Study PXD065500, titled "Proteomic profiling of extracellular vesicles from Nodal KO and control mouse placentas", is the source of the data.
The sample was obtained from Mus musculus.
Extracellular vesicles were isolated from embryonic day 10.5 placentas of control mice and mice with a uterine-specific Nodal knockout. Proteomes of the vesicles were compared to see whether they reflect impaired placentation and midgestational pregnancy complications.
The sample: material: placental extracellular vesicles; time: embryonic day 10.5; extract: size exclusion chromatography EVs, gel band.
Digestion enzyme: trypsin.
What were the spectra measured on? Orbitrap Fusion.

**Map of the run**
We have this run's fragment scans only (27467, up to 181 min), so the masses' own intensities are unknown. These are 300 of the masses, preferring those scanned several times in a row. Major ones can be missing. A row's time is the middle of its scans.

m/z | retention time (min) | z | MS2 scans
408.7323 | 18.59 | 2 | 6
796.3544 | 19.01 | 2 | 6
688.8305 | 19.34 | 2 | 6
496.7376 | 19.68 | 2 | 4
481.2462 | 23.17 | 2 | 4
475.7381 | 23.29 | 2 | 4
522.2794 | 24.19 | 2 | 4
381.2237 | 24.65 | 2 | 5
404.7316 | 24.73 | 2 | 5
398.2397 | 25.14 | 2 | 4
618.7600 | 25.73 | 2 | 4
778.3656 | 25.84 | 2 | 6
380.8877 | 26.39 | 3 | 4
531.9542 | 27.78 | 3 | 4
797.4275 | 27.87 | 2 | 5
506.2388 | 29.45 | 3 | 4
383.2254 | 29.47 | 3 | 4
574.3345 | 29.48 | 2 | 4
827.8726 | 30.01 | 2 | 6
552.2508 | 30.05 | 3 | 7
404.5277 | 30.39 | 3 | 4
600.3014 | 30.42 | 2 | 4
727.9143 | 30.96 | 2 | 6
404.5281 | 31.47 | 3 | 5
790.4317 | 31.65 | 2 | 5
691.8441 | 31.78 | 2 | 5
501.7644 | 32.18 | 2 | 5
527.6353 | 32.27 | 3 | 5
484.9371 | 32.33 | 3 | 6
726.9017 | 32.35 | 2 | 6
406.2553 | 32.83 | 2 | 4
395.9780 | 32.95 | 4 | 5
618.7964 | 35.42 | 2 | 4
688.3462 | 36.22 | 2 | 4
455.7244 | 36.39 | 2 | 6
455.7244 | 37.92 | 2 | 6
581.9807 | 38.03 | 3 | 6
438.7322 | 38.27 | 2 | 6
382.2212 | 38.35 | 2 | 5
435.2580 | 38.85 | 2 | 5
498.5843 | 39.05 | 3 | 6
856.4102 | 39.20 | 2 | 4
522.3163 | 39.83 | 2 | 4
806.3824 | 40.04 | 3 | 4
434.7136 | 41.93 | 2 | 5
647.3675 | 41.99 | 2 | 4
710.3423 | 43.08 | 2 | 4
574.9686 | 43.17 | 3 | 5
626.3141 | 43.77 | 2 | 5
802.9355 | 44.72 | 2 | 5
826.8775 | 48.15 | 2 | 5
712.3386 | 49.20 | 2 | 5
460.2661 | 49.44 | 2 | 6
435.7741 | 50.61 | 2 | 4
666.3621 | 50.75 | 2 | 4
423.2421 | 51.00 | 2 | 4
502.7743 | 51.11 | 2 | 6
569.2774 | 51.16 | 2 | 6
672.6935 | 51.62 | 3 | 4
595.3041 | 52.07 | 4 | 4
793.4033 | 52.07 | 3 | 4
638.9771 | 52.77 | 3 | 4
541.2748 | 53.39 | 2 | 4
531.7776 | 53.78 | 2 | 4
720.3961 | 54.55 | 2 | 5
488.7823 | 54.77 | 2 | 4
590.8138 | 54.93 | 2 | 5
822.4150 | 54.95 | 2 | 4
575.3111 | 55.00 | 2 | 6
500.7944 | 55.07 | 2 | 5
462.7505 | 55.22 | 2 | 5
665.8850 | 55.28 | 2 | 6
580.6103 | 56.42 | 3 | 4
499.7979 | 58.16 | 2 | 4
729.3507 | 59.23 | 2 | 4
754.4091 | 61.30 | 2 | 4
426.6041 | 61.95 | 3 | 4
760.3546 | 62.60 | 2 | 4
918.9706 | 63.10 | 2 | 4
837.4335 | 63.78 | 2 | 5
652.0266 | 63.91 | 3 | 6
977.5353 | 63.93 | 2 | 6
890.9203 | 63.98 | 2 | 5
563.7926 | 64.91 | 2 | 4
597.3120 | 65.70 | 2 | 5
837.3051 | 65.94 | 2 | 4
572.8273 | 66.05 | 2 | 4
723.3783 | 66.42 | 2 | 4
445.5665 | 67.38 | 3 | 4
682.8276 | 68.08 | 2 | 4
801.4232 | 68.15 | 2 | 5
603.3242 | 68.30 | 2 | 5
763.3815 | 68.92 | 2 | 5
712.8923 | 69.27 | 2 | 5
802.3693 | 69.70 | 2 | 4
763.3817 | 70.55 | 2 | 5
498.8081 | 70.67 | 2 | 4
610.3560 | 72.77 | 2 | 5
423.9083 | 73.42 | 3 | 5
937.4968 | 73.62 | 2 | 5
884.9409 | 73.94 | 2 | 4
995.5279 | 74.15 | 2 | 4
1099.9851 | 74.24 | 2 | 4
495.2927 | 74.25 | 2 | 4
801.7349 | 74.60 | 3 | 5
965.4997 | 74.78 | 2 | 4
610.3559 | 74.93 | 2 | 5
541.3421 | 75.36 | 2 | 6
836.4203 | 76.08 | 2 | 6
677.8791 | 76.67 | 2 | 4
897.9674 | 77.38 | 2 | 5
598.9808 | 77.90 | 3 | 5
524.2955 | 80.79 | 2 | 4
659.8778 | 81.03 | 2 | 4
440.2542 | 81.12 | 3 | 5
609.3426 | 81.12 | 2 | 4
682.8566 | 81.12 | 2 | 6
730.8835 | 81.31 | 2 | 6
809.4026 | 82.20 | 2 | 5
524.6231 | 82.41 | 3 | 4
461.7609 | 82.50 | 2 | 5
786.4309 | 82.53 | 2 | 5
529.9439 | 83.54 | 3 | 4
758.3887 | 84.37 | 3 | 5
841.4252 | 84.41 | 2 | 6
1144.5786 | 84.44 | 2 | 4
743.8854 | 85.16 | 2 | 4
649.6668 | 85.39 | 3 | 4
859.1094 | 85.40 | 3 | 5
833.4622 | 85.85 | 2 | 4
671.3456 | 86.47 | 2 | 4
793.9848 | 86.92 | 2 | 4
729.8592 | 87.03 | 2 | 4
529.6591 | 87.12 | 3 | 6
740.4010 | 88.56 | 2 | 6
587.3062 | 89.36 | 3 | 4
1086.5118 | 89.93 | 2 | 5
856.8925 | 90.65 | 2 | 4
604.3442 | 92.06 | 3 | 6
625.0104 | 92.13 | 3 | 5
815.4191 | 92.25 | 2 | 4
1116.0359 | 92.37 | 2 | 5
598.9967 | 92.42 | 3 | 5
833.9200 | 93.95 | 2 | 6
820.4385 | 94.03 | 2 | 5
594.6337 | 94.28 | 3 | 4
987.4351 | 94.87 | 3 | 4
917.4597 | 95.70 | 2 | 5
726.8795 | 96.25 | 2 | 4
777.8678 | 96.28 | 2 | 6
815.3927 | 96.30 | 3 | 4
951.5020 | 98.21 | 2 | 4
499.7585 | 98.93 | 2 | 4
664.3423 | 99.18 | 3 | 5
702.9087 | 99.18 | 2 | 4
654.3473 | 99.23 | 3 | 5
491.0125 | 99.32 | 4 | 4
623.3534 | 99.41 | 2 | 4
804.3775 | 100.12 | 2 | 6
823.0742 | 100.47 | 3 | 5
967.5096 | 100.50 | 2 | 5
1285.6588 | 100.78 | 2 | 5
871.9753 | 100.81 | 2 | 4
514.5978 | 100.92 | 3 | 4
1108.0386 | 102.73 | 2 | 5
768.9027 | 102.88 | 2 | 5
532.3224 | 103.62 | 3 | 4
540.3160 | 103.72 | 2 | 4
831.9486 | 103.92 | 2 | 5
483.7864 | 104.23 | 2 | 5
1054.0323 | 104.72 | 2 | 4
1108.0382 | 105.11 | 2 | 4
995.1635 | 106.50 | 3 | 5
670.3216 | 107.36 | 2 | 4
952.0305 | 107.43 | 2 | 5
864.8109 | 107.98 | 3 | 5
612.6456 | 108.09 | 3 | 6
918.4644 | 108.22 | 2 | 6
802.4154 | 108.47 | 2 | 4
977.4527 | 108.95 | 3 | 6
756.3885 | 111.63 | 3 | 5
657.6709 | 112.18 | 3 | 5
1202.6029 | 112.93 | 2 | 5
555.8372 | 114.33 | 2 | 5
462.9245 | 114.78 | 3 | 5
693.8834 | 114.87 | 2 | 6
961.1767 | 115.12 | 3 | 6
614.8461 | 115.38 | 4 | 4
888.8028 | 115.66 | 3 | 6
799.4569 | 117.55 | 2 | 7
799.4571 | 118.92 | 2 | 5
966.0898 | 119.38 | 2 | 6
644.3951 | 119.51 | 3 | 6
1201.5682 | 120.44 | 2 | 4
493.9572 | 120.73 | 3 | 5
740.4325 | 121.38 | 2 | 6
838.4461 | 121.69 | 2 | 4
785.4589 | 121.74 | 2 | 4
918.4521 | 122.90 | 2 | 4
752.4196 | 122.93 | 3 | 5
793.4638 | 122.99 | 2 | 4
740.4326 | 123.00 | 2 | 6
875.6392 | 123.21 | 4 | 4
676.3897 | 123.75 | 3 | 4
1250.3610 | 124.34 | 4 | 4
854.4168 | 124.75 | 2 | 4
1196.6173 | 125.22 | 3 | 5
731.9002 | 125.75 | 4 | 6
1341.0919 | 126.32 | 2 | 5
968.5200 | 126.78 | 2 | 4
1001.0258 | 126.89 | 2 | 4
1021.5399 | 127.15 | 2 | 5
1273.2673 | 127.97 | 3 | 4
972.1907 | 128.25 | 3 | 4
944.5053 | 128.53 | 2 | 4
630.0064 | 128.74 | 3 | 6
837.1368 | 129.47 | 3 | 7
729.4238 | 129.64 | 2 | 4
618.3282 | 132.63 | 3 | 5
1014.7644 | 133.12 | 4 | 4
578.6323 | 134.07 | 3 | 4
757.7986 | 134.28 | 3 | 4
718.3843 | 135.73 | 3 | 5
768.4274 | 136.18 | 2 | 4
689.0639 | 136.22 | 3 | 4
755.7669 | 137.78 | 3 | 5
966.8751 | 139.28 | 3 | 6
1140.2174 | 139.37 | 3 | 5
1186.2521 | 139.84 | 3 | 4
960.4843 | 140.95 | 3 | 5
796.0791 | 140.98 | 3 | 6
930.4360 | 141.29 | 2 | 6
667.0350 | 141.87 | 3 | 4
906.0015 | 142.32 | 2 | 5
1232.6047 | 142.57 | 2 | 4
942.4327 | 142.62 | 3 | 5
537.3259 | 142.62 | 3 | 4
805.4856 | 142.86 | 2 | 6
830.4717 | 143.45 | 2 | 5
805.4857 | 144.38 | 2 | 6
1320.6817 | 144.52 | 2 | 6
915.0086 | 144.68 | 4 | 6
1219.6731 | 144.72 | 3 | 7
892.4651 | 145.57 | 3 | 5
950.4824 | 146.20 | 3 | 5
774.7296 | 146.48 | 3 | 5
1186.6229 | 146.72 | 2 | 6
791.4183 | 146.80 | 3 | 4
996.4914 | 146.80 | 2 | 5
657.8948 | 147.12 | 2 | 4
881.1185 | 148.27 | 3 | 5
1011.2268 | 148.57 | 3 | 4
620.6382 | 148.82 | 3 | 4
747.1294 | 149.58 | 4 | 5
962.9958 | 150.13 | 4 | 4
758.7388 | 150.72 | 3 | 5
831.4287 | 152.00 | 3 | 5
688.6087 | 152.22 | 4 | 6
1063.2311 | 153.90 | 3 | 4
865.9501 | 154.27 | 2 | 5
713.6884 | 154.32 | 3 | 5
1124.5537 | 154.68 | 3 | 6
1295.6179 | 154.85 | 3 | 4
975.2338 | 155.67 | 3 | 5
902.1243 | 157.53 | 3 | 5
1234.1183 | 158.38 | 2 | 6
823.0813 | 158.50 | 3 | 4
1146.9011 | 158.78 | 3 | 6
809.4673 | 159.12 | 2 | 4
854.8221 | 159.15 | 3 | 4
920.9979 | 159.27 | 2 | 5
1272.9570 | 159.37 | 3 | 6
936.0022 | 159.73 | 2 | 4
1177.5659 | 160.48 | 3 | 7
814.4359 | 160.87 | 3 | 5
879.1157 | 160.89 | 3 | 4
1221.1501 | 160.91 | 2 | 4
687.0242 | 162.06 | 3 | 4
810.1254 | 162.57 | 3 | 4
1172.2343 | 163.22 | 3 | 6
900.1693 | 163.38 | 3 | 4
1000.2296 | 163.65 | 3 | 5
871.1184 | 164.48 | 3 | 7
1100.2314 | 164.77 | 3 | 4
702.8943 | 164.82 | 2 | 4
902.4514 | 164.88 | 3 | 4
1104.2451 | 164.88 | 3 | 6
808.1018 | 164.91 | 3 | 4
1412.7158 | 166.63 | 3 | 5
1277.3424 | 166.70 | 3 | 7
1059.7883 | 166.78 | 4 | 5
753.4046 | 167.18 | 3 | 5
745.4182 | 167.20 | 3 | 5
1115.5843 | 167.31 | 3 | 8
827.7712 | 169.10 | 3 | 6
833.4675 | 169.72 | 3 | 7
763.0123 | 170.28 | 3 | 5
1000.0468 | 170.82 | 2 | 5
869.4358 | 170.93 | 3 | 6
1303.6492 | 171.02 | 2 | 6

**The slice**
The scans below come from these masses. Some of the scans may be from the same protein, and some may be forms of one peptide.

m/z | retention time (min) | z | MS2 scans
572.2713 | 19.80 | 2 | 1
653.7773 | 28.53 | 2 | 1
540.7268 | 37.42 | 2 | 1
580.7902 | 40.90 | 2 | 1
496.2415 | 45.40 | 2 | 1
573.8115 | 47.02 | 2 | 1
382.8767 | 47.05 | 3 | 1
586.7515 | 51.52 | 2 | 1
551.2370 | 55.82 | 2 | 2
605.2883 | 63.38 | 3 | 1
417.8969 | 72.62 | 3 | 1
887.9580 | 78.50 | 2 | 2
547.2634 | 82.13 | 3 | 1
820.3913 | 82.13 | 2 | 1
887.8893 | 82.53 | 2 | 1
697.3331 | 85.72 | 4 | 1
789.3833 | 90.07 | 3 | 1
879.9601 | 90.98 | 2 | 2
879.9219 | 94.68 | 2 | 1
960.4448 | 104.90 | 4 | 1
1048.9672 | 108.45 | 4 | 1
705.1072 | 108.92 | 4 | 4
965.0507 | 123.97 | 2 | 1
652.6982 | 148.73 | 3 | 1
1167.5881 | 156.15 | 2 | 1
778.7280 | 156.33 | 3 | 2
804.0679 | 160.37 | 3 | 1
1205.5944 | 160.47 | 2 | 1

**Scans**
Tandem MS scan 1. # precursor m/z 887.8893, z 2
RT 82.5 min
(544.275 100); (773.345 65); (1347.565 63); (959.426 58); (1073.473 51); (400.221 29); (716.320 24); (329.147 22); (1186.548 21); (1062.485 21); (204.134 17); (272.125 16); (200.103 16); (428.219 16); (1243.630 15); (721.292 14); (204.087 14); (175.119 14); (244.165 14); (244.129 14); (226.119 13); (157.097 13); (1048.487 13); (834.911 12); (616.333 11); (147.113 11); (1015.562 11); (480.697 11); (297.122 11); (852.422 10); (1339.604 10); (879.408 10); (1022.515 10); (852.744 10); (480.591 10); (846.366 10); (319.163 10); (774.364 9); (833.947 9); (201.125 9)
Suggested sequence: GVDGVC[+58.0055]LNWGGDPQDGK (prob. 0.90)
From: Pre-B-cell leukemia transcription factor-interacting protein 1 (Pbxip1, Q3TVI8)
Marked peaks: {"y(5)+": 544.275, "y(8)+": 773.345, "y(12)+": 1347.565, "y(9)+": 959.426, "y(10)+": 1073.473, "a(5)+": 400.221, "y(7)+": 716.320, "b(4)+": 329.147, "y(11)+": 1186.548, "y(2)+": 204.134, "b(3)+": 272.125, "b(5)+": 428.219, "a(3)+": 244.129, "int. PQ": 226.119, "b(2)+": 157.097, "y(1)+": 147.113, "y(3)+": 319.163}

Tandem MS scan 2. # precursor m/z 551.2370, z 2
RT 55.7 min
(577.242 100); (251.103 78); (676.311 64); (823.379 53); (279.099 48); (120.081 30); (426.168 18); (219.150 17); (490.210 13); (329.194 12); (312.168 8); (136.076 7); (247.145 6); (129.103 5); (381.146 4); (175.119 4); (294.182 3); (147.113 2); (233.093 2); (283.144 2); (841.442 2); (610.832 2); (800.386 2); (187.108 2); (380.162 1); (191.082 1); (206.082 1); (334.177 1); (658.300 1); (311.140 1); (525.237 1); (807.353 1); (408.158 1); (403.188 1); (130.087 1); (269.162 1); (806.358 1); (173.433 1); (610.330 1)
Suggested sequence: DYFVSC[+58.0055]PGR (prob. 0.90)
From: Hemopexin (Hpx, Q91X72)
Marked peaks: {"y(5)+": 577.242, "a(2)+": 251.103, "y(6)+": 676.311, "y(7)+": 823.379, "b(2)+": 279.099, "imm. F": 120.081, "b(3)+": 426.168, "int. FV-CO": 219.150, "y(4)+": 490.210, "y(3)+": 329.194, "y(3)-NH3+": 312.168, "imm. Y": 136.076, "int. FV": 247.145, "y(1)+": 175.119, "int. YF-CO": 283.144, "int. VS": 187.108, "int. FVS": 334.177, "y(6)-H2O+": 658.300, "int. YF": 311.140, "b(4)+": 525.237, "b(3)-H2O+": 408.158, "y(7)-H2O++": 403.188, "y(7)-NH3+": 806.358}

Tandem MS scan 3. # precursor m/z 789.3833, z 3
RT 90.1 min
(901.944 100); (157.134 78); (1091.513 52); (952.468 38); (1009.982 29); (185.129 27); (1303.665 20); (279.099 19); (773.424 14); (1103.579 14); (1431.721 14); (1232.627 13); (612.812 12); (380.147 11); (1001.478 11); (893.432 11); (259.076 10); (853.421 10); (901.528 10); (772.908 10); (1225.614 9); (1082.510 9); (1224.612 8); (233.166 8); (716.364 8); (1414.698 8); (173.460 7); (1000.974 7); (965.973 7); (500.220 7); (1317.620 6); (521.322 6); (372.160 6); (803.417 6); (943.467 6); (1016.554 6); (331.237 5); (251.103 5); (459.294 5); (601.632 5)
Suggested sequence: AIYDTPC[+58.0055]IQAESDKWQQALK (prob. 0.90)
From: 26S proteasome non-ATPase regulatory subunit 12 (Psmd12, Q9D8W5)
Marked peaks: {"y(15)++": 901.944, "a(2)+": 157.134, "y(18)++": 1091.513, "y(16)++": 952.468, "y(17)++": 1009.982, "b(2)+": 185.129, "y(11)+": 1303.665, "int. YD": 279.099, "y(6)+": 773.424, "y(9)+": 1103.579, "y(12)+": 1431.721, "y(10)+": 1232.627, "int. YDT": 380.147, "y(17)-NH3++": 1001.478, "y(15)-NH3++": 893.432, "int. PC[+58.0055]": 259.076, "y(14)++": 853.421, "y(7)+": 901.528, "y(13)++": 772.908, "y(18)-H2O++": 1082.510, "y(12)++": 716.364, "y(12)-NH3+": 1414.698, "y(17)-H2O++": 1000.974, "int. PC[+58.0055]IQ": 500.220, "int. PC[+58.0055]I": 372.160, "y(16)-H2O++": 943.467, "y(8)+": 1016.554, "y(3)+": 331.237, "int. YD-CO": 251.103, "y(4)+": 459.294}

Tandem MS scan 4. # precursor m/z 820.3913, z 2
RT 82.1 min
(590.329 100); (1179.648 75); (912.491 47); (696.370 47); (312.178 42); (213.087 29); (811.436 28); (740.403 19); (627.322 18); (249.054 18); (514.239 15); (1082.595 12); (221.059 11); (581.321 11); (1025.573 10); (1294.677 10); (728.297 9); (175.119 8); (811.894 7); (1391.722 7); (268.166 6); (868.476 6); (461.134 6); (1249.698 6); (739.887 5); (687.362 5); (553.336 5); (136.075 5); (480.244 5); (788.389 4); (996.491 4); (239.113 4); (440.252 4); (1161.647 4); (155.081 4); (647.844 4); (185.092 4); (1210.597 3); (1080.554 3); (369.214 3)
Suggested sequence: C[+58.0055]SPDPGLTALLSDHR (prob. 0.90)
From: Hemopexin (Hpx, Q91X72)
Marked peaks: {"y(11)++": 590.329, "y(11)+": 1179.648, "y(8)+": 912.491, "y(13)++": 696.370, "y(2)+": 312.178, "int. PD": 213.087, "y(7)+": 811.436, "y(6)+": 740.403, "y(5)+": 627.322, "b(2)+": 249.054, "y(4)+": 514.239, "y(10)+": 1082.595, "a(2)+": 221.059, "y(11)-H2O++": 581.321, "y(9)+": 1025.573, "y(12)+": 1294.677, "b(7)+": 728.297, "y(1)+": 175.119, "y(13)+": 1391.722, "int. PGL": 268.166, "b(4)+": 461.134, "y(14)++": 739.887, "y(13)-H2O++": 687.362, "int. PGLTAL": 553.336, "int. PDPGL": 480.244, "int. PGLTA": 440.252, "y(11)-H2O+": 1161.647, "int. PG": 155.081, "y(12)++": 647.844, "int. SP": 185.092, "int. PGLT": 369.214}

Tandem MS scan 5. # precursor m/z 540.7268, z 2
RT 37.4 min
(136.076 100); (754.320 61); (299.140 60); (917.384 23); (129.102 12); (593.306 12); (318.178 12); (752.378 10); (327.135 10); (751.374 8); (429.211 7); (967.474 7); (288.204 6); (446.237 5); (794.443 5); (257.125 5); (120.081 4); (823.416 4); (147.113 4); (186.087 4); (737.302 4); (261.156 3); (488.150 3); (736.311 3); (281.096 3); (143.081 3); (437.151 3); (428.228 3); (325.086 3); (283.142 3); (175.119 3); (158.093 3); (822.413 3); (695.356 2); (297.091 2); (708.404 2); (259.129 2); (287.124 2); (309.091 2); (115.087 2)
Suggested sequence: YYC[+58.0055]FQGNK (prob. 0.90)
From: Hemopexin (Hpx, Q91X72)
Marked peaks: {"imm. Y": 136.076, "y(6)+": 754.320, "a(2)+": 299.140, "y(7)+": 917.384, "y(1)-H2O+": 129.102, "y(5)+": 593.306, "y(3)+": 318.178, "b(2)+": 327.135, "y(4)-NH3+": 429.211, "y(4)+": 446.237, "imm. F": 120.081, "y(1)+": 147.113, "int. QG": 186.087, "y(6)-NH3+": 737.302, "y(2)+": 261.156, "b(3)+": 488.150, "int. C[+58.0055]F-CO": 281.096, "int. C[+58.0055]FQ": 437.151, "y(4)-H2O+": 428.228, "int. YC[+58.0055]": 325.086, "int. QG-CO": 158.093, "int. YC[+58.0055]-CO": 297.091, "int. C[+58.0055]F": 309.091}

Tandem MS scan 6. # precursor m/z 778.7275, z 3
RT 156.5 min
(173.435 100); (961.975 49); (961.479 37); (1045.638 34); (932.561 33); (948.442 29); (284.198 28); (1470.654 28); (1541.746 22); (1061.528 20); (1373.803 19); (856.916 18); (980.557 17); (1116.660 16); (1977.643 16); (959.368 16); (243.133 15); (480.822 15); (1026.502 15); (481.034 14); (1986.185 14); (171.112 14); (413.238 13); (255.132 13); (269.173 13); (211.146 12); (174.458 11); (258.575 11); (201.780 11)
Suggested sequence: GLLEPLGLAC[+58.0055]TFIDDISAYHK (prob. 0.90)
From: Protein-arginine deiminase type-2 (Padi2, Q08642)
Marked peaks: {"y(17)++ 13C": 961.975, "y(17)++": 961.479, "y(8)+": 948.442, "b(3)+": 284.198, "y(12)+": 1470.654, "y(9)+": 1061.528, "b(2)+": 171.112, "b(4)+": 413.238}

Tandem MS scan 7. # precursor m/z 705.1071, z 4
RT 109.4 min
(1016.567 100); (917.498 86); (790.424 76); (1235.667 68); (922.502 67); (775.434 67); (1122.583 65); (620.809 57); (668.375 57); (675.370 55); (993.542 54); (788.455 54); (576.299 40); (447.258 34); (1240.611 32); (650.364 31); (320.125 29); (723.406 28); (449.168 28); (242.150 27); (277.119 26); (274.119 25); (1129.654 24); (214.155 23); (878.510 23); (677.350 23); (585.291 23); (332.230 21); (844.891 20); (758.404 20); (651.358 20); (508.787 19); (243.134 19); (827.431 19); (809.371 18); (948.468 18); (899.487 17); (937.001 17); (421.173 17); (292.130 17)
Suggested sequence: unassigned

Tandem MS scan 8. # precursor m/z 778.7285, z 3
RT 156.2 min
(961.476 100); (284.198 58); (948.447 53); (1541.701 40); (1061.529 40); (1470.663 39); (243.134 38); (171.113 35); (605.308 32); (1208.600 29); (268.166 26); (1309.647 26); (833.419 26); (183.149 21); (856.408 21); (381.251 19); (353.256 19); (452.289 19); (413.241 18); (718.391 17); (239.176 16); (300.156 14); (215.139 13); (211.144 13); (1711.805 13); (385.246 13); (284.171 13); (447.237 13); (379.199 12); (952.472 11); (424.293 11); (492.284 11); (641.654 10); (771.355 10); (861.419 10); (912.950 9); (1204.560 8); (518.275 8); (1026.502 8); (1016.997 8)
The same precursor as scan 6 and at about the same time. Recurring here: scan 6's b(2)+, b(3)+, b(4)+, y(8)+, y(9)+, y(12)+ and y(17)++.
Suggested sequence: GLLEPLGLAC[+58.0055]TFIDDISAYHK (prob. 0.90)
From: Protein-arginine deiminase type-2 (Padi2, Q08642)
Marked peaks: {"y(17)++": 961.476, "b(3)+": 284.198, "y(8)+": 948.447, "y(13)+": 1541.701, "y(9)+": 1061.529, "y(12)+": 1470.663, "int. LE": 243.134, "b(2)+": 171.113, "y(5)+": 605.308, "y(10)+": 1208.600, "int. PLG": 268.166, "y(11)+": 1309.647, "y(7)+": 833.419, "int. PL-CO": 183.149, "y(15)++": 856.408, "int. PLGL": 381.251, "int. PLGLA": 452.289, "b(4)+": 413.241, "y(6)+": 718.391, "int. LE-CO": 215.139, "int. PL": 211.144, "y(15)+": 1711.805, "a(4)+": 385.246, "y(2)+": 284.171, "y(3)+": 447.237, "y(17)-H2O++": 952.472, "b(5)-H2O+": 492.284, "y(13)++": 771.355, "y(16)++": 912.950, "y(4)+": 518.275, "y(18)-H2O++": 1016.997}

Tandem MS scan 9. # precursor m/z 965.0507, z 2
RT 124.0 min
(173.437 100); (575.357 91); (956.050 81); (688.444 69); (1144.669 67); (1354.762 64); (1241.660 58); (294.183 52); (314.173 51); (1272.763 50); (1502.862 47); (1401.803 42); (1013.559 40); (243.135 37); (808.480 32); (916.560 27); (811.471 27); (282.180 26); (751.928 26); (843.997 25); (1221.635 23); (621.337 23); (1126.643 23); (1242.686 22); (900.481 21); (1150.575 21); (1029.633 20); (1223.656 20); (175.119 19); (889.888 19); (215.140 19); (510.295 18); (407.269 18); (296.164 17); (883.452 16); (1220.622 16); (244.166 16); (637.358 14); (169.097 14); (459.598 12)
Suggested sequence: ELALTEKDIIDLPALFK (prob. 0.99)
From: Protein-arginine deiminase type-2 (Padi2, Q08642)
Marked peaks: {"y(5)+": 575.357, "parent-H2O++": 956.050, "y(6)+": 688.444, "y(10)+": 1144.669, "b(12)+": 1354.762, "b(11)+": 1241.660, "y(2)+": 294.183, "b(3)+": 314.173, "y(11)+": 1272.763, "y(13)+": 1502.862, "y(12)+": 1401.803, "b(9)+": 1013.559, "b(2)+": 243.135, "y(14)++": 808.480, "y(8)+": 916.560, "int. LPA": 282.180, "y(13)++": 751.928, "y(15)++": 843.997, "b(11)++": 621.337, "b(10)+": 1126.643, "b(8)+": 900.481, "y(9)+": 1029.633, "b(11)-H2O+": 1223.656, "a(2)+": 215.140, "b(5)-H2O+": 510.295, "y(3)+": 407.269, "b(3)-H2O+": 296.164, "b(8)-NH3+": 883.452, "int. PA": 169.097}

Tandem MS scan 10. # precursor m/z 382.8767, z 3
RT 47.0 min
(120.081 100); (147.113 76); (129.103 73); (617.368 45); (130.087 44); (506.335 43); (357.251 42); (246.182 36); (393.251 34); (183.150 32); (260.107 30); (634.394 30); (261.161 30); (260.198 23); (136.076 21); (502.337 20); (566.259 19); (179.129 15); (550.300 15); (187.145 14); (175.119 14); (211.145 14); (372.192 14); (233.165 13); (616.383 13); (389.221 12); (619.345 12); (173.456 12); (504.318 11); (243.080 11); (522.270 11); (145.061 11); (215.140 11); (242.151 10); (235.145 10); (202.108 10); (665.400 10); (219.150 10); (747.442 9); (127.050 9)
Suggested sequence: DGNLKDFPIK (prob. 0.99)
From: Protein-arginine deiminase type-2 (Padi2, Q08642)
Marked peaks: {"imm. F": 120.081, "y(1)+": 147.113, "y(1)-H2O+": 129.103, "y(1)-NH3+": 130.087, "y(3)+": 357.251, "y(2)+": 260.198, "y(3)++": 179.129, "y(5)+": 619.345, "y(4)+": 504.318, "a(2)+": 145.061, "y(6)+": 747.442}

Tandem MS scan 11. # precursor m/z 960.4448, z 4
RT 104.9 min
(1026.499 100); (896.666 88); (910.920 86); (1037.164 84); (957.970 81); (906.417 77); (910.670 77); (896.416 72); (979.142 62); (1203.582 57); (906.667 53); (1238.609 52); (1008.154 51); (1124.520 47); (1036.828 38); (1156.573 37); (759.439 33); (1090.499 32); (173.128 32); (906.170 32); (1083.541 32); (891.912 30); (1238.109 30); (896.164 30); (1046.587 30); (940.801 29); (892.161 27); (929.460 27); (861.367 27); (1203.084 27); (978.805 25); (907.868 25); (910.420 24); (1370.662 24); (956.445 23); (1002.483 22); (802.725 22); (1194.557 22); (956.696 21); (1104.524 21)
Suggested sequence: SLGPNTC[+58.0055]SSN[+0.9840]GSSLYFIHGPNLYC[+58.0055]YSSIDKLNAAK (prob. 0.70); alternatively SLGPN[+0.9840]TC[+58.0055]SSNGSSLYFIHGPNLYC[+58.0055]YSSIDKLNAAK (prob. 0.15)
From: Hemopexin (Hpx, Q91X72)
Marked peaks (best match): {"y(18)++": 1026.499, "y(32)++++ 13C2": 896.666, "y(33)++++ 13C2": 910.920, "y(28)+++ 13C": 1037.164, "y(17)++": 957.970, "y(33)++++ 13C": 910.670, "y(32)++++ 13C": 896.416, "y(26)+++ 13C": 979.142, "y(21)++ 13C": 1238.609, "y(28)+++": 1036.828, "y(20)++": 1156.573, "y(7)+": 759.439, "y(29)+++": 1090.499, "a(2)+": 173.128, "y(21)++": 1238.109, "y(32)++++": 896.164, "y(10)+": 1046.587, "y(16)++": 929.460, "y(26)+++": 978.805, "y(33)++++": 910.420, "y(12)+": 1370.662, "y(32)+++": 1194.557}

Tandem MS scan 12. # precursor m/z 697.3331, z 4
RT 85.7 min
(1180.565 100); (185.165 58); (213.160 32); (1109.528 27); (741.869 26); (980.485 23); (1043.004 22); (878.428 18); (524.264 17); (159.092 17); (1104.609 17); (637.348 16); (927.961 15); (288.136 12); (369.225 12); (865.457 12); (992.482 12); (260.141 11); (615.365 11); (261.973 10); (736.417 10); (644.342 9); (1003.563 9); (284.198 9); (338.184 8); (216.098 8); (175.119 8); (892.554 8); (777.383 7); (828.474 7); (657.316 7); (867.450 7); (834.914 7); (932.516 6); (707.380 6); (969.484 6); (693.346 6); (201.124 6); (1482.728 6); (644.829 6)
Suggested sequence: SGAQATWTEVSWPHEKVDGALC[+58.0055]LDK (prob. 0.90)
From: Hemopexin (Hpx, Q91X72)
Marked peaks: {"y(13)++": 741.869, "y(18)++": 1043.004, "y(15)++": 878.428, "imm. W": 159.092, "y(16)++": 927.961, "y(17)++": 992.482, "b(3)+": 216.098, "y(7)+": 777.383, "y(14)++": 834.914, "y(12)++": 693.346, "y(13)+": 1482.728}

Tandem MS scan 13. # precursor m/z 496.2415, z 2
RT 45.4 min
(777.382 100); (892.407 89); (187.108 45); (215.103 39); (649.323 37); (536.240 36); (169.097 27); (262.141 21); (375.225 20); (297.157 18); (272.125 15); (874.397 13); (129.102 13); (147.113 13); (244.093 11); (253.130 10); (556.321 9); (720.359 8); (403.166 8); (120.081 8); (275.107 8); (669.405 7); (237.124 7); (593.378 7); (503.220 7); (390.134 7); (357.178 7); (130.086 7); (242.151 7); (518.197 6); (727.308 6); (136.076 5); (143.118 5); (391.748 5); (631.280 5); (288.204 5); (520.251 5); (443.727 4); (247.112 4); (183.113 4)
Suggested sequence: VDGALC[+58.0055]LDK (prob. 0.90)
From: Hemopexin (Hpx, Q91X72)
Marked peaks: {"y(7)+": 777.382, "y(8)+": 892.407, "a(2)+": 187.108, "b(2)+": 215.103, "y(5)+": 649.323, "y(4)+": 536.240, "y(2)+": 262.141, "y(3)+": 375.225, "b(3)+": 272.125, "y(8)-H2O+": 874.397, "y(1)-H2O+": 129.102, "y(1)+": 147.113, "int. DGA": 244.093, "y(6)+": 720.359, "int. GALC[+58.0055]": 403.166, "int. LC[+58.0055]": 275.107, "int. LC[+58.0055]LD": 503.220, "int. C[+58.0055]LD": 390.134, "int. DGAL": 357.178, "y(1)-NH3+": 130.086, "int. GAL": 242.151, "int. LC[+58.0055]-CO": 247.112}

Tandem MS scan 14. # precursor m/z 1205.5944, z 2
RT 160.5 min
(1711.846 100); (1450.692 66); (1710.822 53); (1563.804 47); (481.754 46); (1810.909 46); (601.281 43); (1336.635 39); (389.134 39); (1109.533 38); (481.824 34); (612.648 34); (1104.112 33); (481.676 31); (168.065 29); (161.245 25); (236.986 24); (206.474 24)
Suggested sequence: SDADLVVFLNNLTSFEDQLNR (prob. 0.90)
From: 2'-5'-oligoadenylate synthase 1A (Oas1a, P11928)
Marked peaks: {"y(14)+ 13C": 1711.846, "y(12)+": 1450.692, "y(14)+": 1710.822, "y(13)+": 1563.804, "b(6)+": 601.281, "y(11)+": 1336.635, "b(4)+": 389.134, "y(9)+": 1109.533}

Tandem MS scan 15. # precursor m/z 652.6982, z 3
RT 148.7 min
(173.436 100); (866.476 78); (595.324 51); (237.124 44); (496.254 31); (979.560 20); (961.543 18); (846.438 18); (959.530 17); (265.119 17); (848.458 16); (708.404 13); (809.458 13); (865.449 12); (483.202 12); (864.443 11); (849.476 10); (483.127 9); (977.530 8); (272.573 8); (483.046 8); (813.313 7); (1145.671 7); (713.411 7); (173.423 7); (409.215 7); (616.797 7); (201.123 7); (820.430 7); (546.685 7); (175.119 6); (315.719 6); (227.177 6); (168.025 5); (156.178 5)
Suggested sequence: TYTGLSGLALLGTIVSAYR (prob. 0.99)
From: E3 ubiquitin-protein ligase AMFR (Amfr, Q9R049)
Marked peaks: {"y(8)+": 866.476, "y(5)+": 595.324, "a(2)+": 237.124, "y(4)+": 496.254, "y(9)+": 979.560, "y(9)-H2O+": 961.543, "b(9)-H2O+": 846.438, "b(10)-H2O+": 959.530, "b(2)+": 265.119, "y(8)-H2O+": 848.458, "y(6)+": 708.404, "y(7)+": 809.458, "b(9)+": 864.443, "b(10)+": 977.530, "y(11)-H2O+": 1145.671, "y(3)+": 409.215, "int. LS": 201.123, "y(1)+": 175.119, "int. LL": 227.177}

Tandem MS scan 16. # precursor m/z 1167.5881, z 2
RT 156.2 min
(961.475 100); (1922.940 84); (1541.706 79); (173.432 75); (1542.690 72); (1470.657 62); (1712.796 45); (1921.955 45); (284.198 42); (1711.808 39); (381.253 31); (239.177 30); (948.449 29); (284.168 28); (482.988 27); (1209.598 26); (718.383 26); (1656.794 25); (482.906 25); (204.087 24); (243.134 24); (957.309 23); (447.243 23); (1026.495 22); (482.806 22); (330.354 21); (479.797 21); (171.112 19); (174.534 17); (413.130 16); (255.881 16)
Same neutral mass as scan 6, at another charge and at about the same time. The peaks in common include that scan's b(2)+, b(3)+, y(8)+, y(12)+ and y(17)++.
Suggested sequence: GLLEPLGLAC[+58.0055]TFIDDISAYHK (prob. 0.90)
From: Protein-arginine deiminase type-2 (Padi2, Q08642)
Marked peaks: {"y(17)++": 961.475, "y(17)+ 13C": 1922.940, "y(13)+": 1541.706, "y(13)+ 13C": 1542.690, "y(12)+": 1470.657, "y(15)+ 13C": 1712.796, "y(17)+": 1921.955, "b(3)+": 284.198, "y(15)+": 1711.808, "int. PLGL": 381.253, "y(8)+": 948.449, "y(2)+": 284.168, "y(6)+": 718.383, "int. LE": 243.134, "y(3)+": 447.243, "b(2)+": 171.112}

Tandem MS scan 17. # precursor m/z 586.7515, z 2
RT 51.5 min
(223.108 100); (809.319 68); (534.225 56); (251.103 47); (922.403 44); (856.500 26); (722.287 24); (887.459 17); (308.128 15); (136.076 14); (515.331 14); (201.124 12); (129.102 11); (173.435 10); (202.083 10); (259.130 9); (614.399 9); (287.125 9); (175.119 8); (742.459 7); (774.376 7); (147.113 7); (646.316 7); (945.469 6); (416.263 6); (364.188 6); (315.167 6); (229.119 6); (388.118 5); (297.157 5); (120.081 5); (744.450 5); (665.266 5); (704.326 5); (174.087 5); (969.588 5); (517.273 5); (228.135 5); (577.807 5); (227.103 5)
Suggested sequence: SYLSGMPEC[+58.0055]K (prob. 0.90)
From: AP-2 complex subunit mu (Ap2m1, P84091)
Marked peaks: {"a(2)+": 223.108, "y(7)+": 809.319, "y(4)+": 534.225, "b(2)+": 251.103, "y(8)+": 922.403, "y(6)+": 722.287, "y(2)+": 308.128, "imm. Y": 136.076, "int. LS": 201.124, "y(1)-H2O+": 129.102, "y(1)+": 147.113, "b(3)+": 364.188, "int. PEC[+58.0055]": 388.118, "y(5)+": 665.266, "int. PE": 227.103}

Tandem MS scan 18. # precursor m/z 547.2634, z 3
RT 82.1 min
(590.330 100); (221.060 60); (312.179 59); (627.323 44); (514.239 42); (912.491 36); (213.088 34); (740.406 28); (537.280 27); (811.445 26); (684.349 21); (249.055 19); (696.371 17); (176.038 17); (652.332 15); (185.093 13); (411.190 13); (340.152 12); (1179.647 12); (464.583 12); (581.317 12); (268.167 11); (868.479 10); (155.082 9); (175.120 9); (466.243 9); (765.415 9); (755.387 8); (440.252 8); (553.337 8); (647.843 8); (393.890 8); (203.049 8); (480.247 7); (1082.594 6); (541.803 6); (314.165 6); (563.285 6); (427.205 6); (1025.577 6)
Same neutral mass as scan 4, at another charge and at about the same time. Recurring here: scan 4's y(7)+, y(8)+, y(9)+, y(10)+, y(11)+, y(11)++, y(12)++ and y(13)++.
Suggested sequence: C[+58.0055]SPDPGLTALLSDHR (prob. 0.90)
From: Hemopexin (Hpx, Q91X72)
Marked peaks: {"y(11)++": 590.330, "a(2)+": 221.060, "y(2)+": 312.179, "y(5)+": 627.323, "y(4)+": 514.239, "y(8)+": 912.491, "int. PD": 213.088, "y(6)+": 740.406, "y(7)+": 811.445, "b(2)+": 249.055, "y(13)++": 696.371, "int. SP": 185.093, "y(11)+": 1179.647, "y(13)+++": 464.583, "int. PGL": 268.167, "int. PG": 155.082, "y(1)+": 175.120, "int. PGLTA": 440.252, "int. PGLTAL": 553.337, "y(12)++": 647.843, "int. PDPGL": 480.247, "y(10)+": 1082.594, "y(10)++": 541.803, "y(5)++": 314.165, "y(3)+": 427.205, "y(9)+": 1025.577}

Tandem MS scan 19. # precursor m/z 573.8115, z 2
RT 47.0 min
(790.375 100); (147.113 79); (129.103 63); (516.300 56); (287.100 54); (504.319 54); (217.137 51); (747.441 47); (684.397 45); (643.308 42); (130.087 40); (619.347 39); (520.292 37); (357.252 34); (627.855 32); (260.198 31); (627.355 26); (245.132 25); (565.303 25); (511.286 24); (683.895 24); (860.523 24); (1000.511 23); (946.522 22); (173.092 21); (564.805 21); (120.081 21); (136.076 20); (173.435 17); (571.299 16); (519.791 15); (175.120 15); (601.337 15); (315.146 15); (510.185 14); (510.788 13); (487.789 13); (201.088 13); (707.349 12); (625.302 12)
The same neutral mass as scan 10, in a different charge state and at about the same time. Recurring here: scan 10's y(1)+, y(2)+, y(3)+, y(4)+, y(5)+ and y(6)+.
Suggested sequence: DGNLKDFPIK (prob. 0.99)
From: Protein-arginine deiminase type-2 (Padi2, Q08642)
Marked peaks: {"b(7)+": 790.375, "y(1)+": 147.113, "y(1)-H2O+": 129.103, "y(9)++": 516.300, "b(3)+": 287.100, "y(4)+": 504.319, "int. FP-CO": 217.137, "y(6)+": 747.441, "b(6)+": 643.308, "y(1)-NH3+": 130.087, "y(5)+": 619.347, "y(3)+": 357.252, "y(2)+": 260.198, "int. FP": 245.132, "parent-NH3++": 565.303, "y(7)+": 860.523, "b(9)+": 1000.511, "parent-H2O++": 564.805, "imm. F": 120.081, "y(5)-H2O+": 601.337, "y(8)++": 487.789, "b(6)-H2O+": 625.302}

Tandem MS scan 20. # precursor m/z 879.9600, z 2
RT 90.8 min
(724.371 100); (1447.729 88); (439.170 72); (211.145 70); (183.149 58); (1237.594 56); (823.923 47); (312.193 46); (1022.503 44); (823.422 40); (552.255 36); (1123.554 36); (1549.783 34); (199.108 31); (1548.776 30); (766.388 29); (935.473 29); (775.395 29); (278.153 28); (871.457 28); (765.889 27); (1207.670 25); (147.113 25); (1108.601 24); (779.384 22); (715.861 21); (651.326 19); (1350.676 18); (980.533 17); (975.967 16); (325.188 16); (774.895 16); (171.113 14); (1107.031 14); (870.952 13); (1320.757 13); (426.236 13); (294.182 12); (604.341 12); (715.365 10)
Suggested sequence: IPTPLNTSGVQVIC[+58.0055]MK (prob. 0.90)
From: AP-2 complex subunit mu (Ap2m1, P84091)
Marked peaks: {"y(13)++": 724.371, "y(13)+": 1447.729, "y(3)+": 439.170, "b(2)+": 211.145, "a(2)+": 183.149, "y(11)+": 1237.594, "y(15)++ 13C": 823.923, "b(3)+": 312.193, "y(9)+": 1022.503, "y(15)++": 823.422, "y(4)+": 552.255, "y(10)+": 1123.554, "y(14)+ 13C": 1549.783, "int. PT": 199.108, "y(14)+": 1548.776, "y(14)-NH3++": 766.388, "y(8)+": 935.473, "y(14)++ 13C": 775.395, "y(2)+": 278.153, "parent-NH3++": 871.457, "y(14)-H2O++": 765.889, "b(12)+": 1207.670, "y(1)+": 147.113, "b(11)+": 1108.601, "y(6)+": 779.384, "y(13)-NH3++": 715.861, "y(5)+": 651.326, "y(12)+": 1350.676, "b(10)+": 980.533, "int. PLN": 325.188, "y(14)++": 774.895, "int. PT-CO": 171.113, "parent-H2O++": 870.952, "b(13)+": 1320.757, "int. TPLN": 426.236, "b(3)-H2O+": 294.182, "y(13)-H2O++": 715.365}

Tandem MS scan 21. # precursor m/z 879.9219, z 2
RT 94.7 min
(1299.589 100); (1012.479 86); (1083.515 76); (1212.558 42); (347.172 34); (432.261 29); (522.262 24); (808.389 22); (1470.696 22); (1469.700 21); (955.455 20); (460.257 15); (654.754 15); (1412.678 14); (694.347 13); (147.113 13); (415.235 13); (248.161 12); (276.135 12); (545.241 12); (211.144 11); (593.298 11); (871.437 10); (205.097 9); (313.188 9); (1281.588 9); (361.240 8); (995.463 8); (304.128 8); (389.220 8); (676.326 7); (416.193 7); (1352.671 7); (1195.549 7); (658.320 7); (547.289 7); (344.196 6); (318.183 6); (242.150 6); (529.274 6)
Suggested sequence: AAFGLSEAGFNTAC[+58.0055]LTK (prob. 0.90)
From: Succinate dehydrogenase [ubiquinone] flavoprotein subunit, mitochondrial (Sdha, Q8K2B3)
Marked peaks: {"y(12)+": 1299.589, "y(9)+": 1012.479, "y(10)+": 1083.515, "y(11)+": 1212.558, "b(4)+": 347.172, "a(5)+": 432.261, "y(4)+": 522.262, "y(7)+": 808.389, "y(14)+ 13C": 1470.696, "y(14)+": 1469.700, "y(8)+": 955.455, "b(5)+": 460.257, "y(13)+": 1412.678, "y(6)+": 694.347, "y(1)+": 147.113, "y(2)+": 248.161, "int. AFG": 276.135, "y(5)+": 593.298, "int. FG": 205.097, "y(12)-H2O+": 1281.588, "int. AFGL": 389.220, "b(7)+": 676.326, "b(7)-H2O+": 658.320, "b(6)+": 547.289, "int. FGL": 318.183, "b(6)-H2O+": 529.274}

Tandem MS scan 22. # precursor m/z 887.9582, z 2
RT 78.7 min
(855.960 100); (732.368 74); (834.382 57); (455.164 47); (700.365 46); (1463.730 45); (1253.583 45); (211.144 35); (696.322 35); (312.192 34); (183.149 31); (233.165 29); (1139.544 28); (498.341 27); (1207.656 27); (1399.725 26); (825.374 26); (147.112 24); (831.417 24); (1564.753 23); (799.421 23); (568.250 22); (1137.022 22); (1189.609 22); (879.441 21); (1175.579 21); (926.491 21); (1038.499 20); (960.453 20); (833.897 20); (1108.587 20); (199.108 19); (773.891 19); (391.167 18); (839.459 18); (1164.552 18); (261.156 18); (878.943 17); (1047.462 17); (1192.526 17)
Relative to scan 20, the neutral mass is about 16.00 Da heavier. The peaks in common include that scan's b(2)+, b(3)+, b(11)+, b(12)+ and y(1)+. Shifted by that mass: that scan's y(3)+ to 455.164, y(4)+ to 568.250, y(9)+ to 1038.499, y(10)+ to 1139.544, y(11)+ to 1253.583.
Suggested sequence: IPTPLNTSGVQVIC[+58.0055]M[+15.9949]K (prob. 0.90)
From: AP-2 complex subunit mu (Ap2m1, P84091)
Marked peaks: {"parent-CH4SO++": 855.960, "y(13)++": 732.368, "y(3)+": 455.164, "y(13)-CH4SO++": 700.365, "y(13)+": 1463.730, "y(11)+": 1253.583, "b(2)+": 211.144, "b(3)+": 312.192, "a(2)+": 183.149, "y(10)+": 1139.544, "b(12)+": 1207.656, "y(13)-CH4SO+": 1399.725, "y(1)+": 147.112, "y(15)++": 831.417, "y(14)+": 1564.753, "y(15)-CH4SO++": 799.421, "y(4)+": 568.250, "parent-NH3++": 879.441, "y(9)+": 1038.499, "b(11)+": 1108.587, "int. PT": 199.108, "y(14)-H2O++": 773.891, "y(3)-CH4SO+": 391.167, "parent-H2O++": 878.943}

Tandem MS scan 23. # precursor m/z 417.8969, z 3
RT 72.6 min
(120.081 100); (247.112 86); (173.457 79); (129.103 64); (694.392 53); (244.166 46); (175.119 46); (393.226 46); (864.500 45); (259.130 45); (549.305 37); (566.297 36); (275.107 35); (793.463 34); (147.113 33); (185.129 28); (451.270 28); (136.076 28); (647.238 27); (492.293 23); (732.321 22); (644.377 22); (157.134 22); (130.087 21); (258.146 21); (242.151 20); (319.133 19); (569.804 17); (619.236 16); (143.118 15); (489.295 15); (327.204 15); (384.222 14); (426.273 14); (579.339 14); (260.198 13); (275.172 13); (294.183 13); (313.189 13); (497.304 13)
Suggested sequence: LC[+58.0055]LAVKDYIR (prob. 0.90)
From: 26S proteasome non-ATPase regulatory subunit 12 (Psmd12, Q9D8W5)
Marked peaks: {"a(2)+": 247.112, "y(5)+": 694.392, "y(1)+": 175.119, "y(7)+": 864.500, "y(4)+": 566.297, "b(2)+": 275.107, "y(6)+": 793.463, "y(3)+": 451.270, "imm. Y": 136.076, "y(9)++": 569.804, "y(8)++": 489.295}

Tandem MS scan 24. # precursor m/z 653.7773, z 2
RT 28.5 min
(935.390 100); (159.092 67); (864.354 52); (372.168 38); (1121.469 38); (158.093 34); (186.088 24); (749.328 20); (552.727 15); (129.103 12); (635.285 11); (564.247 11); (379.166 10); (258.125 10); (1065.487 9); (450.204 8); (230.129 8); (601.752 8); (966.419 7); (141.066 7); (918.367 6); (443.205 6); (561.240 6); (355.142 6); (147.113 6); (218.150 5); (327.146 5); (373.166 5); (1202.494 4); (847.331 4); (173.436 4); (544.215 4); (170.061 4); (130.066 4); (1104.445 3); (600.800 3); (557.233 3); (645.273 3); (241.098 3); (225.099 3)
Suggested sequence: NAWADNANAC[+58.0055]AK (prob. 0.90)
From: Phosphatidylinositol-3-phosphatase SAC1 (Sacm1l, Q9EP69)
Marked peaks: {"y(9)+": 935.390, "imm. W": 159.092, "y(8)+": 864.354, "b(3)+": 372.168, "y(10)+": 1121.469, "a(2)+": 158.093, "b(2)+": 186.088, "y(7)+": 749.328, "y(10)-NH3++": 552.727, "y(1)-H2O+": 129.103, "y(6)+": 635.285, "y(5)+": 564.247, "y(3)+": 379.166, "int. AW": 258.125, "y(4)+": 450.204, "int. AW-CO": 230.129, "y(9)-NH3+": 918.367, "b(4)+": 443.205, "y(10)++": 561.240, "b(3)-NH3+": 355.142, "y(1)+": 147.113, "y(2)+": 218.150, "b(3)+ 13C": 373.166, "y(8)-NH3+": 847.331, "y(10)-NH3+": 1104.445, "parent-NH3++": 645.273}

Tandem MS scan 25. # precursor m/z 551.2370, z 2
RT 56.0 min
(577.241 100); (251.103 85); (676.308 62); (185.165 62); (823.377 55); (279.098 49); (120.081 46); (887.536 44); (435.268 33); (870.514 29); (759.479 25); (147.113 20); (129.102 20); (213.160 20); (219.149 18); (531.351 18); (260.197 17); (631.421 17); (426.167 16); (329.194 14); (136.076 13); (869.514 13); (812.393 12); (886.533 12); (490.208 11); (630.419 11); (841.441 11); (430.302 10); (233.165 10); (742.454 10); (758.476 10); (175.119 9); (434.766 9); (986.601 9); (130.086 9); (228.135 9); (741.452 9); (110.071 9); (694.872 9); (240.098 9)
Same precursor as scan 2 and at about the same time. Shared peaks include that scan's b(2)+, b(3)+, y(1)+, y(3)+, y(4)+, y(5)+, y(6)+ and y(7)+.
Suggested sequence: DYFVSC[+58.0055]PGR (prob. 0.90)
From: Hemopexin (Hpx, Q91X72)
Marked peaks: {"y(5)+": 577.241, "a(2)+": 251.103, "y(6)+": 676.308, "y(7)+": 823.377, "b(2)+": 279.098, "imm. F": 120.081, "b(3)+": 426.167, "y(3)+": 329.194, "imm. Y": 136.076, "y(4)+": 490.208, "y(1)+": 175.119}
Probable co-eluting peptide: IVQQVTGILK (2+, m/z 549.85): y(1)+ 147.113, b(2)+ 213.160, y(2)+ 260.197, y(4)+ 430.302, y(5)+ 531.351, y(6)+ 630.419, y(7)+ 758.476, y(8)+ 886.533

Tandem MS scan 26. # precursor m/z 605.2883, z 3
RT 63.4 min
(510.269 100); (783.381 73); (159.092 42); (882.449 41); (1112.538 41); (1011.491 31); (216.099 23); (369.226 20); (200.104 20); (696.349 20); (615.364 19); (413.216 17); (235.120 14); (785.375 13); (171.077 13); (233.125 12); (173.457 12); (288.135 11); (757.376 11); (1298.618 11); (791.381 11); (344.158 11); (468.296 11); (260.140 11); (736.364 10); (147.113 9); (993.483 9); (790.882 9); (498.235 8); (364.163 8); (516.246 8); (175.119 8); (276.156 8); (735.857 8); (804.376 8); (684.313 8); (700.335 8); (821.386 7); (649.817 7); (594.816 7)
Suggested sequence: SGAQATWTEVSWPHEK (prob. 0.99)
From: Hemopexin (Hpx, Q91X72)
Marked peaks: {"y(4)+": 510.269, "y(6)+": 783.381, "imm. W": 159.092, "y(7)+": 882.449, "y(9)+": 1112.538, "y(8)+": 1011.491, "b(3)+": 216.099, "int. AQ": 200.104, "y(5)+": 696.349, "y(3)+": 413.216, "int. PH": 235.120, "int. TW": 288.135, "y(10)+": 1298.618, "y(13)-NH3++": 791.381, "b(4)+": 344.158, "int. TW-CO": 260.140, "y(12)++ 13C": 736.364, "y(1)+": 147.113, "y(8)-H2O+": 993.483, "y(13)-H2O++": 790.882, "b(6)-H2O+": 498.235, "int. PHE": 364.163, "b(6)+": 516.246, "y(2)+": 276.156, "y(12)++": 735.857, "b(7)-H2O+": 684.313, "y(11)++": 700.335, "y(10)++": 649.817}

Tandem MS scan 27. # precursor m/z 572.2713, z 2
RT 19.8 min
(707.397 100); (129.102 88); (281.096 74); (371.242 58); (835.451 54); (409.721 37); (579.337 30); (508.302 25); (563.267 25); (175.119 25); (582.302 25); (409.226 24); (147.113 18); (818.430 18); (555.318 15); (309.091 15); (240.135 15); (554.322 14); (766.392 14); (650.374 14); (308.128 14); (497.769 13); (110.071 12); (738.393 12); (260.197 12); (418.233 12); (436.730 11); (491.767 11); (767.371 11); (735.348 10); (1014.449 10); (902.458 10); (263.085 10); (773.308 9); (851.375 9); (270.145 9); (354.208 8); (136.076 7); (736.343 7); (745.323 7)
Suggested sequence: C[+58.0055]FQGAAHPVR (prob. 0.90)
From: 2'-5'-oligoadenylate synthase 1A (Oas1a, P11928) (or a close relative)
Marked peaks: {"y(7)+": 707.397, "a(2)+": 281.096, "y(3)+": 371.242, "y(8)+": 835.451, "y(8)-NH3++": 409.721, "y(5)+": 579.337, "y(4)+": 508.302, "parent-H2O++": 563.267, "y(1)+": 175.119, "y(8)-NH3+": 818.430, "b(2)+": 309.091, "y(6)+": 650.374, "imm. H": 110.071, "y(8)++": 418.233, "y(9)++": 491.767, "b(7)+": 773.308, "y(7)++": 354.208}

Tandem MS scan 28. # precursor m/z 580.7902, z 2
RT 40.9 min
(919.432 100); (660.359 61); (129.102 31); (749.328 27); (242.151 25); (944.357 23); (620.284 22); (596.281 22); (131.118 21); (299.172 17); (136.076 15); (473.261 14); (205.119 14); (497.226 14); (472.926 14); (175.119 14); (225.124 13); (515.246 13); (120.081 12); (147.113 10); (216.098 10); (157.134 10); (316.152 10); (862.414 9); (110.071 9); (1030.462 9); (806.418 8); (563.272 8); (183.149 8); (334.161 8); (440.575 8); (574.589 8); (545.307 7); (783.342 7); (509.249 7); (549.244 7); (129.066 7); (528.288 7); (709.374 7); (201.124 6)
Suggested sequence: LQGLEANC[+58.0055]VR (prob. 0.90)
From: Pre-B-cell leukemia transcription factor-interacting protein 1 (Pbxip1, Q3TVI8)
Marked peaks: {"y(8)+": 919.432, "y(6)+": 749.328, "b(2)+": 242.151, "y(5)+": 620.284, "b(3)+": 299.172, "y(1)+": 175.119, "b(2)-NH3+": 225.124, "y(9)-H2O++": 515.246, "y(7)+": 862.414, "y(9)-NH3+": 1030.462, "y(4)+": 549.244}

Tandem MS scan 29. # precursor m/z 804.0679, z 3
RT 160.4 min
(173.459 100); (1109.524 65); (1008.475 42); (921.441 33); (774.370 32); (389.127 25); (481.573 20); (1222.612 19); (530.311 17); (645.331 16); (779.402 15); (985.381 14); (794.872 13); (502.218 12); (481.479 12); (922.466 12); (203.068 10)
Suggested sequence: SDADLVVFLNNLTSFEDQLNR (prob. 0.99)
From: 2'-5'-oligoadenylate synthase 1A (Oas1a, P11928)
Marked peaks: {"y(9)+": 1109.524, "y(8)+": 1008.475, "y(7)+": 921.441, "y(6)+": 774.370, "b(4)+": 389.127, "y(10)+": 1222.612, "y(4)+": 530.311, "y(5)+": 645.331, "b(5)+": 502.218, "b(2)+": 203.068}

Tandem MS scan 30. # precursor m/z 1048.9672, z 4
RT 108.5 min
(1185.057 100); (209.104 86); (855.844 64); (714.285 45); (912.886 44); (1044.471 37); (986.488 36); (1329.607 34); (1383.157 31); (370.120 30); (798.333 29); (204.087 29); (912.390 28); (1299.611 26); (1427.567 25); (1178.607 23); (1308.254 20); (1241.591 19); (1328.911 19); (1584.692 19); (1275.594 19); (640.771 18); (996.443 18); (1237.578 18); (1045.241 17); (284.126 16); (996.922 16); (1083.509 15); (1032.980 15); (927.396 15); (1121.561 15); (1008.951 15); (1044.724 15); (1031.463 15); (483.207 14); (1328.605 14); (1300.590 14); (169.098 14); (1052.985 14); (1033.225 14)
Suggested sequence: no confident match

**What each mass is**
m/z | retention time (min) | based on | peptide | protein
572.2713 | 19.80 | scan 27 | C[+58.0055]FQGAAHPVR | Oas1a (or a close relative)
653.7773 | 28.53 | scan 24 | NAWADNANAC[+58.0055]AK | Sacm1l
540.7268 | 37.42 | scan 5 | YYC[+58.0055]FQGNK | Hpx
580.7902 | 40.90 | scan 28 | LQGLEANC[+58.0055]VR | Pbxip1
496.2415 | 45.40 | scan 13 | VDGALC[+58.0055]LDK | Hpx
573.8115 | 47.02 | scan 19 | DGNLKDFPIK | Padi2
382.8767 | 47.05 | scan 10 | DGNLKDFPIK | Padi2
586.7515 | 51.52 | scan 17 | SYLSGMPEC[+58.0055]K | Ap2m1
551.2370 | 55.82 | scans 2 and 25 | DYFVSC[+58.0055]PGR | Hpx
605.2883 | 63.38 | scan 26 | SGAQATWTEVSWPHEK | Hpx
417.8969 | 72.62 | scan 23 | LC[+58.0055]LAVKDYIR | Psmd12
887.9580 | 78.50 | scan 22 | IPTPLNTSGVQVIC[+58.0055]M[+15.9949]K | Ap2m1
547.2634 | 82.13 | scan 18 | C[+58.0055]SPDPGLTALLSDHR | Hpx
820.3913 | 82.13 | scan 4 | C[+58.0055]SPDPGLTALLSDHR | Hpx
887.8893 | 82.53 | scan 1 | GVDGVC[+58.0055]LNWGGDPQDGK | Pbxip1
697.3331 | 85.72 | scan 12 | SGAQATWTEVSWPHEKVDGALC[+58.0055]LDK | Hpx
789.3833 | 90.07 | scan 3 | AIYDTPC[+58.0055]IQAESDKWQQALK | Psmd12
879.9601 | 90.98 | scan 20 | IPTPLNTSGVQVIC[+58.0055]MK | Ap2m1
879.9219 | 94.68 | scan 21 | AAFGLSEAGFNTAC[+58.0055]LTK | Sdha
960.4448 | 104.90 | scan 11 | SLGPNTC[+58.0055]SSN[+0.9840]GSSLYFIHGPNLYC[+58.0055]YSSIDKLNAAK (site uncertain) | Hpx
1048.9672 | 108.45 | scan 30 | unlabelled | -
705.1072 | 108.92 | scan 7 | unlabelled | -
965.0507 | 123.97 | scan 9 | ELALTEKDIIDLPALFK | Padi2
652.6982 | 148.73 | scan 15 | TYTGLSGLALLGTIVSAYR | Amfr
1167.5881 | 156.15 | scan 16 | GLLEPLGLAC[+58.0055]TFIDDISAYHK | Padi2
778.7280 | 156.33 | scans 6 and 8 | GLLEPLGLAC[+58.0055]TFIDDISAYHK | Padi2
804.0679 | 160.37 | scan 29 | SDADLVVFLNNLTSFEDQLNR | Oas1a
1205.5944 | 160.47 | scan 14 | SDADLVVFLNNLTSFEDQLNR | Oas1a

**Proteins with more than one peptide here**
- Scans 1 and 28: 2 peptides of Pre-B-cell leukemia transcription factor-interacting protein 1 (Pbxip1, Q3TVI8). These scans cover residues 338-364 of its 727 residues.
- Scans 2, 4, 5, 11, 12, 13, 18, 25 and 26: 7 peptides of Hemopexin (Hpx, Q91X72). These scans cover residues 197-204, 225-233, 255-269 and 385-444 of its 460 residues.
- Scans 3 and 23: 2 peptides of 26S proteasome non-ATPase regulatory subunit 12 (Psmd12, Q9D8W5). These scans cover residues 192-201 and 249-268 of its 456 residues.
- Scans 6, 8, 9, 10, 16 and 19: 3 peptides of Protein-arginine deiminase type-2 (Padi2, Q08642). These scans cover residues 382-391, 566-582 and 628-648 of its 673 residues.
- Scans 14, 27 and 29: 2 peptides of 2'-5'-oligoadenylate synthase 1A (Oas1a, P11928). These scans cover residues 46-55 and 75-95 of its 367 residues. 1 of the peptides could also come from a close relative.
- Scans 17, 20 and 22: 2 peptides of AP-2 complex subunit mu (Ap2m1, P84091). These scans cover residues 204-213 and 324-339 of its 435 residues.